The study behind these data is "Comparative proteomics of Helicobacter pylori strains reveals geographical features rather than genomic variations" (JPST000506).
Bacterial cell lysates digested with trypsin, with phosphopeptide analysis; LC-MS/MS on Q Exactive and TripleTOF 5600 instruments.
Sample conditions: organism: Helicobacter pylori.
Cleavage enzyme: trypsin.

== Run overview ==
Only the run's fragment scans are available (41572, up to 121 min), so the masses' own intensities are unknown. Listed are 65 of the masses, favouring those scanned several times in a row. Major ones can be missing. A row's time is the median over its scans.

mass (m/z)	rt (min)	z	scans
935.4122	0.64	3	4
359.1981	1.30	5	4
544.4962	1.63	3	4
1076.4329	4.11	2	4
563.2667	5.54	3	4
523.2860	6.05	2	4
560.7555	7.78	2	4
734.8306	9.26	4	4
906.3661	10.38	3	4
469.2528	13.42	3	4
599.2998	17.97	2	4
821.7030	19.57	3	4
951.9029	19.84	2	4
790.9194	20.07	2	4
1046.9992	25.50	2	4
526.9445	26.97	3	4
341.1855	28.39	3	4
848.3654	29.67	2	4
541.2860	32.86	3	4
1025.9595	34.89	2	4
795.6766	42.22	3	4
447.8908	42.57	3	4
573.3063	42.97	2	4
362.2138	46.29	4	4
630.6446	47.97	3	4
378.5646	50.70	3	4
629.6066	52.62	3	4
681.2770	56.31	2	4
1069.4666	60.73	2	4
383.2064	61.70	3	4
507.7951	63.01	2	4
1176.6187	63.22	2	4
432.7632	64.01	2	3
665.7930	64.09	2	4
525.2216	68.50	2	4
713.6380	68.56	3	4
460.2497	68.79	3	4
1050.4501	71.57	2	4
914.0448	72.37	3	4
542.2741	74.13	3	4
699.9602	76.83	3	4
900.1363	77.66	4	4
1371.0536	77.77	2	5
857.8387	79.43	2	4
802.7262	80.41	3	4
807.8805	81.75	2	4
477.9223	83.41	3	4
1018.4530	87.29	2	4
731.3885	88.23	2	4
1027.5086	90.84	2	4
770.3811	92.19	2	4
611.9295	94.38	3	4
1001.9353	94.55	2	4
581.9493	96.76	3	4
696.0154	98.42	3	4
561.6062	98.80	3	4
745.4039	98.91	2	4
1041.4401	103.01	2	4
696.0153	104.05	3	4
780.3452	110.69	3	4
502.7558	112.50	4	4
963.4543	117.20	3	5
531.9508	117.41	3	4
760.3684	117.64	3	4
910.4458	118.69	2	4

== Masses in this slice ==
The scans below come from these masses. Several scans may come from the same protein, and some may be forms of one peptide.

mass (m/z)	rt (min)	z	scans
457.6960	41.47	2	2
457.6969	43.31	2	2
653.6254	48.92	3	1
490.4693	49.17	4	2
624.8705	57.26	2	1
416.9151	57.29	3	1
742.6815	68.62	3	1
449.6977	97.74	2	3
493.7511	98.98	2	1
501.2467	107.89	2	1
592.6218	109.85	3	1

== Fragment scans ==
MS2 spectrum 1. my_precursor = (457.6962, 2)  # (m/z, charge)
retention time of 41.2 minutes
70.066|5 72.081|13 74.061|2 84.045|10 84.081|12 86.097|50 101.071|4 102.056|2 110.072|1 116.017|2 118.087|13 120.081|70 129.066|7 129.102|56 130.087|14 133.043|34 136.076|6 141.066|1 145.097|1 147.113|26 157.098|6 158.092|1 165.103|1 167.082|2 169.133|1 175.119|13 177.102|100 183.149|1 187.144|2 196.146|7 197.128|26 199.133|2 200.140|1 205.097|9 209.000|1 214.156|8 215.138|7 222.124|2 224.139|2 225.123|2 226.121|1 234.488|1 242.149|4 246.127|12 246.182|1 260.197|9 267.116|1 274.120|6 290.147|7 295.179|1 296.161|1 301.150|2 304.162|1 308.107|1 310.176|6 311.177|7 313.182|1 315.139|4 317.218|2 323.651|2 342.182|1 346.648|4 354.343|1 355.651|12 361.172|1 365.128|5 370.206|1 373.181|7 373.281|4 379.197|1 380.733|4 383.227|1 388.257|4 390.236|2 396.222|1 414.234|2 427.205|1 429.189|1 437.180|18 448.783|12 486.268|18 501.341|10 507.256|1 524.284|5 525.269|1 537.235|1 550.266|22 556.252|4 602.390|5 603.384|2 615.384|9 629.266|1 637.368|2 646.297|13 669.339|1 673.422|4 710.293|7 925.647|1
Likeliest peptide: GFC(+57.02)LM(+15.99)DR, 99%
Matched peaks: 86.097 L/I immonium; 120.081 F immonium; 133.043 C(cam) immonium; 158.092 y1-NH3; 175.119 y1; 177.102 a2; 205.097 b2; 246.127 int(C(+57.02)L-CO); 274.120 int(C(+57.02)L); 290.147 y2; 308.107 int(FC(+57.02)); 323.651 y5-CH4SO++; 346.648 y5-H2O++; 355.651 y5++; 365.128 b3; 373.181 y3-CH4SO; 429.189 y6++; 437.180 y3; 486.268 y4-CH4SO; 550.266 y4; 646.297 y5-CH4SO; 710.293 y5

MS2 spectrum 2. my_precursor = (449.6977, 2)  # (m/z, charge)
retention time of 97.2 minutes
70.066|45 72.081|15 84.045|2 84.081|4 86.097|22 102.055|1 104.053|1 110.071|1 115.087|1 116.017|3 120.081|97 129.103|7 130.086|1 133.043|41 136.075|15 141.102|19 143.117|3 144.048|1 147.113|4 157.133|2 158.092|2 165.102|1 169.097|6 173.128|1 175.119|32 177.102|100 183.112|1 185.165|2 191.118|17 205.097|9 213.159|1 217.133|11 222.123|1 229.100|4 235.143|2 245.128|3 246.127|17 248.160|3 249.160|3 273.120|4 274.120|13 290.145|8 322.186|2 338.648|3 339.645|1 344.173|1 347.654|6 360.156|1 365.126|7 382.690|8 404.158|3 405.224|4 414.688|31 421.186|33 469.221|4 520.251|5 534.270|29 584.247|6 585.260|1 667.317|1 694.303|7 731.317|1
Compared with scan 1, this peptide measures about 16.00 Da lighter. Shared peaks include that scan's b2, b3, y1 and y2. Shifted by that mass, divided by the ion's charge: scan 1's y3 to 421.186, y4 to 534.270, y5 to 694.303, y5++ to 347.654.
Likeliest peptide: GFC(+57.02)LMDR, 98%
Matched peaks: 86.097 L/I immonium; 104.053 M immonium; 120.081 F immonium; 133.043 C(cam) immonium; 158.092 y1-NH3; 175.119 y1; 177.102 a2; 205.097 b2; 246.127 int(C(+57.02)L-CO); 273.120 y2-NH3; 274.120 int(C(+57.02)L); 290.145 y2; 338.648 y5-H2O++; 347.654 y5++; 360.156 int(LMD); 365.126 b3; 404.158 y3-NH3; 421.186 y3; 534.270 y4; 694.303 y5

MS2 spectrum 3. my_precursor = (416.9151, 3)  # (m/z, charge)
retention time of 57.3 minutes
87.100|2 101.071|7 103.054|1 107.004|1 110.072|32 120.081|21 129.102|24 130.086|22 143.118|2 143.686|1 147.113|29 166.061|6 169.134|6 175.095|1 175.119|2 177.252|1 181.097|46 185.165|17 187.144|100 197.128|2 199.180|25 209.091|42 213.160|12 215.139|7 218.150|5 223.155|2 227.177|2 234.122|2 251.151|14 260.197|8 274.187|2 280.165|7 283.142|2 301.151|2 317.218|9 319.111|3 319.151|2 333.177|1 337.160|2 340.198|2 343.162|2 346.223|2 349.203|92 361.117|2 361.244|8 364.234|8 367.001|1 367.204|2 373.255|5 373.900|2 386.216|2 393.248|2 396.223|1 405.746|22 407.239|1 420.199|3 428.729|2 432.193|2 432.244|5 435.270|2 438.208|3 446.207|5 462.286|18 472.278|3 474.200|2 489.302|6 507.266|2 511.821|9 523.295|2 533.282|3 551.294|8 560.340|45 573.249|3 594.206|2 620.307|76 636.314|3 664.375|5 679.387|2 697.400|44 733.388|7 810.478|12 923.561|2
Likeliest peptide: EPVLIHAQTLK, 99%
Matched peaks: 101.071 Q immonium; 110.072 H immonium; 129.102 y1-H2O; 130.086 y1-NH3; 147.113 y1; 169.134 int(PV-CO); 185.165 int(VL-CO); 197.128 int(PV); 199.180 int(LI-CO); 209.091 b2-H2O; 213.160 int(VL); 223.155 int(IH-CO); 227.177 int(LI); 251.151 int(IH); 260.197 y2; 283.142 int(AQT-H2O); 301.151 int(AQT); 337.160 int(HAQ); 340.198 y6-H2O++; 349.203 y6++; 361.244 y3; 364.234 int(LIH); 373.900 y10+++; 405.746 y7++; 435.270 int(LIHA); 438.208 int(HAQT); 462.286 y8++; 472.278 y4-NH3; 489.302 y4; 511.821 y9++; 560.340 y5; 679.387 y6-H2O; 697.400 y6; 810.478 y7; 923.561 y8
Likely co-fragmented peptide: TLGMDGLK [z=2] - 215.139 b2; 317.218 y3; 432.244 y4; 620.307 y6; 733.388 y7

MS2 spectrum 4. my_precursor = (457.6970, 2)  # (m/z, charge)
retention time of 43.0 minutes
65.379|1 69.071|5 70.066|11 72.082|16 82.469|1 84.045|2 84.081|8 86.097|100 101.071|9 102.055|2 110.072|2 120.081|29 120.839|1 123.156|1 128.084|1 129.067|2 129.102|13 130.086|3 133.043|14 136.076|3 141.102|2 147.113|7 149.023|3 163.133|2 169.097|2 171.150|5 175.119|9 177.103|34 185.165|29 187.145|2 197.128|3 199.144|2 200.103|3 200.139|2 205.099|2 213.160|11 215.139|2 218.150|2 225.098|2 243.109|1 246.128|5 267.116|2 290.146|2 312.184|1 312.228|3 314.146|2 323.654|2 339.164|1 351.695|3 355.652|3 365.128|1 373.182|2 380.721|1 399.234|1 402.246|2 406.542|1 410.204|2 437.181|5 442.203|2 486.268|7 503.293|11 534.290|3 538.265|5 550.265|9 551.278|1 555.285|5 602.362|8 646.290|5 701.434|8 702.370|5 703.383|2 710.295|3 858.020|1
The same precursor as scan 1, but 2 min later. Shared peaks include that scan's b2, b3, y1, y2, y3, y4, y5 and y5++.
Likeliest peptide: GFC(+57.02)LM(+15.99)DR, 99%
Matched peaks: 86.097 L/I immonium; 120.081 F immonium; 133.043 C(cam) immonium; 175.119 y1; 177.103 a2; 205.099 b2; 290.146 y2; 323.654 y5-CH4SO++; 355.652 y5++; 365.128 b3; 373.182 y3-CH4SO; 437.181 y3; 486.268 y4-CH4SO; 550.265 y4; 710.295 y5

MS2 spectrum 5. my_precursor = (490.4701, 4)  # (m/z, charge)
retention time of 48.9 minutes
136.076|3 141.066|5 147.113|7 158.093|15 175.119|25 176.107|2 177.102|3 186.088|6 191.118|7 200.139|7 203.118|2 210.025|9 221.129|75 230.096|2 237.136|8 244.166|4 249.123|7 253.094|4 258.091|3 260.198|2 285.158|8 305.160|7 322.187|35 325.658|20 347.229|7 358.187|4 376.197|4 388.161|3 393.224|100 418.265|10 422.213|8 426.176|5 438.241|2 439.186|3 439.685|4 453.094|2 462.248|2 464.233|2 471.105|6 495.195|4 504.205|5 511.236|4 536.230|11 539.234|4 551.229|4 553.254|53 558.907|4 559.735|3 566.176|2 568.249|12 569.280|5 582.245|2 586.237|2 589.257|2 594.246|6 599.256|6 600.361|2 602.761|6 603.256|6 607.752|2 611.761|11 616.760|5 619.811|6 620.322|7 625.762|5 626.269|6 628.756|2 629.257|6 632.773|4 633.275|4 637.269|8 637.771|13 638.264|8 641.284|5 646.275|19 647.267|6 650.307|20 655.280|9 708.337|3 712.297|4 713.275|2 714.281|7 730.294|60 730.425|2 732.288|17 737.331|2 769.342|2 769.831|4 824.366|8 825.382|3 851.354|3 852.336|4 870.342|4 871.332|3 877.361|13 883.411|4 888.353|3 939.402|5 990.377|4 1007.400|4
Likeliest peptide: NAVHFANEHDSSPC(+57.02)AFR, 99%
Matched peaks: 158.093 a2; 175.119 y1; 186.088 b2; 230.096 int(PC(+57.02)-CO); 237.136 int(VH); 253.094 int(HD); 258.091 int(PC(+57.02)); 285.158 b3; 305.160 y2-NH3; 322.187 y2; 325.658 y5++; 376.197 y3-NH3; 393.224 y3; 422.213 b4; 536.230 y4-NH3; 553.254 y4; 558.907 y14+++; 559.735 b10-NH3++; 568.249 b10++; 569.280 b5; 594.246 y10-H2O++; 602.761 b11-H2O++; 603.256 y10++; 611.761 b11++; 633.275 y5-NH3; 646.275 b12-H2O++; 650.307 y5; 655.280 b12++; 737.331 y6; 769.342 y13++; 824.366 y7; 883.411 b8; 939.402 y8

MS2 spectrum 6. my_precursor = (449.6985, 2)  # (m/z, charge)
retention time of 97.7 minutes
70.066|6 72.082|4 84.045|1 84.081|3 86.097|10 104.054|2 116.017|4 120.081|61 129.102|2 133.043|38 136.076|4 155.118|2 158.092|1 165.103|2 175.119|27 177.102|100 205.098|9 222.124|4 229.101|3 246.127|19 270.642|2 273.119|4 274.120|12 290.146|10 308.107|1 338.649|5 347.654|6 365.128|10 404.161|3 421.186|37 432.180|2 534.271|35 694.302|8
Same precursor as scan 2. Recurring here: that scan's b2, b3, y1, y2, y3, y4, y5 and y5++.
Likeliest peptide: GFC(+57.02)LMDR, 99%
Matched peaks: 86.097 L/I immonium; 104.054 M immonium; 120.081 F immonium; 133.043 C(cam) immonium; 158.092 y1-NH3; 175.119 y1; 177.102 a2; 205.098 b2; 246.127 int(C(+57.02)L-CO); 273.119 y2-NH3; 274.120 int(C(+57.02)L); 290.146 y2; 308.107 int(FC(+57.02)); 338.649 y5-H2O++; 347.654 y5++; 365.128 b3; 404.161 y3-NH3; 421.186 y3; 534.271 y4; 694.302 y5

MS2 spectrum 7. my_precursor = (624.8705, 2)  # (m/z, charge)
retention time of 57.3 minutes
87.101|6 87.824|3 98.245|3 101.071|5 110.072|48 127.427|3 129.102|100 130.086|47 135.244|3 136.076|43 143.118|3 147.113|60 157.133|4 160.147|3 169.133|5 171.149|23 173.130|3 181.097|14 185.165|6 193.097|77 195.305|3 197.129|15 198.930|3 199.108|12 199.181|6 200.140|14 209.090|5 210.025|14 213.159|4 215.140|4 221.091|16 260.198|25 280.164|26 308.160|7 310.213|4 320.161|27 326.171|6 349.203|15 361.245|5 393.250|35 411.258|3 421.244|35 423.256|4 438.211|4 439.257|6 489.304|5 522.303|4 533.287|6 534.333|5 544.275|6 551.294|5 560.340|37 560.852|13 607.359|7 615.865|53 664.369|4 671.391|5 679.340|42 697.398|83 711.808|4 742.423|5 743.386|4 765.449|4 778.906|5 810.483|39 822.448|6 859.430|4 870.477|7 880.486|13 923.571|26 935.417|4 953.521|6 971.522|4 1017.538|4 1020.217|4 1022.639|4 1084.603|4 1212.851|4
The same neutral mass as scan 3, at another charge and at about the same time. Shared peaks include that scan's y2, y3, y4, y5, y6, y6++, y7 and y8.
Likeliest peptide: EPVLIHAQTLK, 99%
Matched peaks: 101.071 Q immonium; 110.072 H immonium; 129.102 y1-H2O; 130.086 y1-NH3; 147.113 y1; 169.133 int(PV-CO); 185.165 int(VL-CO); 197.129 int(PV); 199.108 a2; 209.090 b2-H2O; 213.159 int(VL); 215.140 int(TL); 260.198 y2; 308.160 b3-H2O; 310.213 int(PVL); 326.171 b3; 349.203 y6++; 361.245 y3; 411.258 a4; 421.244 b4-H2O; 438.211 int(HAQT); 439.257 b4; 489.304 y4; 534.333 b5-H2O; 560.340 y5; 615.865 precursor-H2O++; 671.391 b6-H2O; 697.398 y6; 742.423 b7-H2O; 810.483 y7; 870.477 b8-H2O; 923.571 y8; 971.522 b9-H2O; 1022.639 y9; 1084.603 b10-H2O

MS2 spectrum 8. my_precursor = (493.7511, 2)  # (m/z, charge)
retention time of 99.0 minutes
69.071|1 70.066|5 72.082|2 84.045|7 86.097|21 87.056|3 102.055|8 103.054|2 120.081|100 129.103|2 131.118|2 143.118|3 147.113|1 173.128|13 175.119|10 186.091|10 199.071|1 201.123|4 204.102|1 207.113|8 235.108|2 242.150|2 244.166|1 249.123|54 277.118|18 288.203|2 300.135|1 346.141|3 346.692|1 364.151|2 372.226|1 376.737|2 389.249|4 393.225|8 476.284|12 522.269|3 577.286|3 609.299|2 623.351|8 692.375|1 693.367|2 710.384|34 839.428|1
Likeliest peptide: FESFSTLR, 99%
Matched peaks: 84.045 E-H2O immonium; 86.097 L/I immonium; 102.055 E immonium; 120.081 F immonium; 175.119 y1; 207.113 int(SF-CO); 235.108 int(SF); 249.123 a2; 277.118 b2; 288.203 y2; 346.141 b3-H2O; 346.692 y6-H2O++; 364.151 b3; 372.226 y3-NH3; 389.249 y3; 476.284 y4; 623.351 y5; 692.375 y6-H2O; 710.384 y6; 839.428 y7

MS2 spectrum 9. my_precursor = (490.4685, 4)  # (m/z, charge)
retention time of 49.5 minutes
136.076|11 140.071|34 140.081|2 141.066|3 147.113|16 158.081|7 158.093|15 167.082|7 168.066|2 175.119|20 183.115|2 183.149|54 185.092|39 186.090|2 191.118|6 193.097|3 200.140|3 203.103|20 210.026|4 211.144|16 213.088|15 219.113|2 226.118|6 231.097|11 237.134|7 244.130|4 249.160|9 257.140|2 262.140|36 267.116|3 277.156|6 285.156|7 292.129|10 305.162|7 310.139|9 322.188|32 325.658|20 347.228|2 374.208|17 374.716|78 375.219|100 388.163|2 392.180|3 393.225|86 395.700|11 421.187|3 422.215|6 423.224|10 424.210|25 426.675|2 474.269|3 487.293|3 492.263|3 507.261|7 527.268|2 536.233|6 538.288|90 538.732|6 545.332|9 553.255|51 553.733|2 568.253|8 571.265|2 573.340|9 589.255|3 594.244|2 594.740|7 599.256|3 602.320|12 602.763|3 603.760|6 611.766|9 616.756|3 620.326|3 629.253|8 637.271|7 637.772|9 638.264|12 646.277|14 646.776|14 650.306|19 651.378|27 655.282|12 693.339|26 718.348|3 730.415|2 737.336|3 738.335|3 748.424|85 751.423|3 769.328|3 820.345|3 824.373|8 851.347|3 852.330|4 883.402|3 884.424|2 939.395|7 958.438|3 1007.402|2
The same precursor as scan 5. The peaks in common include that scan's y3, y4, y5, y5++, y6, y7, y8 and y13++.
Likeliest peptide: NAVHFANEHDSSPC(+57.02)AFR, 99%
Matched peaks: 158.093 a2; 175.119 y1; 186.090 b2; 285.156 b3; 305.162 y2-NH3; 322.188 y2; 325.658 y5++; 393.225 y3; 422.215 b4; 536.233 y4-NH3; 538.732 y9++; 553.255 y4; 568.253 b10++; 594.244 y10-H2O++; 594.740 y10-NH3++; 602.763 b11-H2O++; 611.766 b11++; 646.277 b12-H2O++; 646.776 b12-H2O++ isotope; 650.306 y5; 655.282 b12++; 737.336 y6; 769.328 y13++; 824.373 y7; 883.402 b8; 939.395 y8

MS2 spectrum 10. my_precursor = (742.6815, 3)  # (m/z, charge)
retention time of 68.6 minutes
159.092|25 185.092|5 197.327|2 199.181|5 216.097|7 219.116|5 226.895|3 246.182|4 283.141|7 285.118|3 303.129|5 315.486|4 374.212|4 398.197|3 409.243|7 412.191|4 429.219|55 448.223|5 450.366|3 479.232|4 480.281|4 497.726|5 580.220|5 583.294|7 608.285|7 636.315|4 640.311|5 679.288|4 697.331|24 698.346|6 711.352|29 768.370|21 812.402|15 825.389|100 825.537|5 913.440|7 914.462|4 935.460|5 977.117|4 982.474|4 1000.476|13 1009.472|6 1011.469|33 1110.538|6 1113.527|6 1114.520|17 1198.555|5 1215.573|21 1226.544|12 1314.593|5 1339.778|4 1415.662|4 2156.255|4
Likeliest peptide: RGTNPGQTTSNTWGAGC(+57.02)AYVK, 99%
Matched peaks: 159.092 W immonium; 216.097 int(TN); 246.182 y2; 283.141 int(PGQ); 285.118 int(TSN-H2O); 303.129 int(TSN); 409.243 y3; 412.191 b4-NH3; 429.219 b4; 448.223 b9-H2O++; 480.281 y4; 497.726 y9-NH3++; 583.294 b6; 608.285 b12++; 640.311 y5; 697.331 y6; 711.352 b7; 768.370 y7; 812.402 b8; 825.389 y8; 913.440 b9; 982.474 b10-H2O; 1000.476 b10; 1011.469 y9; 1114.520 b11; 1215.573 b12

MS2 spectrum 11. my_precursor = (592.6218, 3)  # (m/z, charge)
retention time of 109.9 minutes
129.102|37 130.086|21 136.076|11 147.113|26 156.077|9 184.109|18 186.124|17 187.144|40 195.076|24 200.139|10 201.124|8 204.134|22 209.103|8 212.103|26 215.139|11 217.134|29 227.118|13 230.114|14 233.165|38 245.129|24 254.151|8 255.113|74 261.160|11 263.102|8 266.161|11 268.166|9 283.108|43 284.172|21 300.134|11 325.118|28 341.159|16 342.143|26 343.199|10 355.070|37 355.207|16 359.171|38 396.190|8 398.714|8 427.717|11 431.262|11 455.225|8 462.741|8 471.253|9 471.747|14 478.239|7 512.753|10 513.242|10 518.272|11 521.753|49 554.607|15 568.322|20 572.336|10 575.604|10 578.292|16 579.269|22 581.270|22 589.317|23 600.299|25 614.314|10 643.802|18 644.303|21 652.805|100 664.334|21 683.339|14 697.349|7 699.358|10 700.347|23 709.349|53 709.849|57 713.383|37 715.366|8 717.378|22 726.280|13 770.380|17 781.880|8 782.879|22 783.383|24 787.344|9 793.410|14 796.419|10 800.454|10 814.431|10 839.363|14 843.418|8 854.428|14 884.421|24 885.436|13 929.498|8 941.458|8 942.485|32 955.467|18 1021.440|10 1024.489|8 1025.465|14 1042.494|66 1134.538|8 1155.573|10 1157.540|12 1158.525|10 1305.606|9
Likeliest peptide: NPFIFDTSHQAYAHK, 99%
Matched peaks: 129.102 y1-H2O; 130.086 y1-NH3; 136.076 Y immonium; 147.113 y1; 184.109 a2; 195.076 b2-NH3; 212.103 b2; 266.161 y2-H2O; 284.172 y2; 341.159 b3-H2O; 342.143 b3-NH3; 355.207 y3; 359.171 b3; 427.717 y7++; 455.225 b4-NH3; 512.753 y9-H2O++; 513.242 y9-NH3++; 518.272 y4; 521.753 y9++; 554.607 y14+++; 579.269 y10++; 589.317 y5; 643.802 y11-H2O++; 644.303 y11-H2O++ isotope; 652.805 y11++; 700.347 y6-NH3; 709.349 y12++; 709.849 y12++ isotope; 782.879 y13++; 783.383 y13++ isotope; 854.428 y7; 941.458 y8; 1024.489 y9-H2O; 1042.494 y9; 1157.540 y10
Likely co-fragmented peptide: VGGKEEITQVATISANSDHNIGK [z=4] - 204.134 y2; 431.262 y4; 471.253 b5; 568.322 y5; 600.299 b6; 713.383 b7; 770.380 y7; 814.431 b8; 884.421 y8; 942.485 b9; 1155.573 y11

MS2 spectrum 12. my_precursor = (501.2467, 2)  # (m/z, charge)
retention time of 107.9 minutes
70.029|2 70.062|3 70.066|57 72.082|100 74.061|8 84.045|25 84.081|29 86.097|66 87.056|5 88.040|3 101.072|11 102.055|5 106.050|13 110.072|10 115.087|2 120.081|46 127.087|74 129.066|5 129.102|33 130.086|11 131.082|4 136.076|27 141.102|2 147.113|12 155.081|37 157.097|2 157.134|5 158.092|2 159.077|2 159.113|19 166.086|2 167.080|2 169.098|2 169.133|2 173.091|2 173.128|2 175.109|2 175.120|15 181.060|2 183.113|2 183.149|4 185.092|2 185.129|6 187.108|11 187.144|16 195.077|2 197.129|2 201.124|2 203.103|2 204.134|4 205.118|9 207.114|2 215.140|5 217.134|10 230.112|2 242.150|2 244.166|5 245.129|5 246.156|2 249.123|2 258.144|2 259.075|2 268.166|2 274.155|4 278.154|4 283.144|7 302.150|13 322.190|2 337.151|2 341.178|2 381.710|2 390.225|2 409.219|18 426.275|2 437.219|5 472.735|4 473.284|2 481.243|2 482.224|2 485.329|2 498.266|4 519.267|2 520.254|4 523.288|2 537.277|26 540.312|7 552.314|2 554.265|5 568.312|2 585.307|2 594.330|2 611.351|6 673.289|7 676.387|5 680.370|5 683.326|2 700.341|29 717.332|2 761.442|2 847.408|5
Likeliest peptide: GPFYQSFR, 99%
Matched peaks: 70.066 P immonium; 84.045 Q-NH3 immonium; 101.072 Q immonium; 120.081 F immonium; 127.087 a2; 136.076 Y immonium; 155.081 b2; 158.092 y1-NH3; 175.120 y1; 274.155 a3; 302.150 b3; 322.190 y2; 409.219 y3; 472.735 y7++; 519.267 y4-H2O; 520.254 y4-NH3; 537.277 y4; 700.341 y5; 847.408 y6

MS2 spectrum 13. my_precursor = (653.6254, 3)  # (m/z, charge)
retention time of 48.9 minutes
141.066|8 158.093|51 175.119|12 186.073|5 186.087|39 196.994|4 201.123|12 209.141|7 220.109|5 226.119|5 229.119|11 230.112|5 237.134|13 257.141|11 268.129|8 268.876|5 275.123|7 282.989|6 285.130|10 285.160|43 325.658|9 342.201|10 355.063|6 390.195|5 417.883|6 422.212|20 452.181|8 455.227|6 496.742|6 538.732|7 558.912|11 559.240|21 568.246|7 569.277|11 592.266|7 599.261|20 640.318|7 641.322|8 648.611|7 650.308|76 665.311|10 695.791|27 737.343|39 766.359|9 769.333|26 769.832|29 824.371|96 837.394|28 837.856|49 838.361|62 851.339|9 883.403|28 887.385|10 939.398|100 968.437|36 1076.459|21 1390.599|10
Same neutral mass as scan 5, in a different charge state and at about the same time. The peaks in common include scan 5's b10++, y1, y5, y5++, y6, y7, y8 and y13++.
Likeliest peptide: NAVHFANEHDSSPC(+57.02)AFR, 99%
Matched peaks: 158.093 a2; 175.119 y1; 186.087 b2; 209.141 int(VH-CO); 237.134 int(VH); 268.129 b3-NH3; 285.160 b3; 325.658 y5++; 422.212 b4; 538.732 y9++; 559.240 b10-H2O++; 568.246 b10++; 569.277 b5; 640.318 b6; 650.308 y5; 695.791 y12++; 737.343 y6; 769.333 y13++; 769.832 y13++ isotope; 824.371 y7; 837.856 y14++; 838.361 y14++ isotope; 883.403 b8; 887.385 y15++; 939.398 y8; 1076.459 y9; 1390.599 y12

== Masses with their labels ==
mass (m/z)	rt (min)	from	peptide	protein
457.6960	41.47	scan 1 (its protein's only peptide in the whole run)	GFC(+57.02)LM(+15.99)DR	DUF417 domain-containing protein (A0ABD6HTA9) (rests on one peptide)
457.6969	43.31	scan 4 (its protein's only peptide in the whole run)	GFC(+57.02)LM(+15.99)DR	DUF417 domain-containing protein (A0ABD6HTA9) (rests on one peptide)
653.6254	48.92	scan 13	NAVHFANEHDSSPC(+57.02)AFR	a variant or close relative of dxs
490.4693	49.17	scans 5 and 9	NAVHFANEHDSSPC(+57.02)AFR	a variant or close relative of dxs
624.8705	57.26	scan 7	EPVLIHAQTLK	dxs
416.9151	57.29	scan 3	EPVLIHAQTLK	dxs
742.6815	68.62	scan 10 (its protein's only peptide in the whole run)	RGTNPGQTTSNTWGAGC(+57.02)AYVK	babB (rests on one peptide)
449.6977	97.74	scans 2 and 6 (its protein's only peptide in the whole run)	GFC(+57.02)LMDR	DUF417 domain-containing protein (A0ABD6HTA9) (rests on one peptide)
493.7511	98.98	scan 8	FESFSTLR	dxs
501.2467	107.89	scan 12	GPFYQSFR	dxs
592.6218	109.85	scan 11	NPFIFDTSHQAYAHK	dxs

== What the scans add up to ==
- Scans 3, 5, 7, 8, 9, 11, 12 and 13: 5 peptides of 1-deoxy-D-xylulose-5-phosphate synthase (dxs, O25121) or of its close relatives.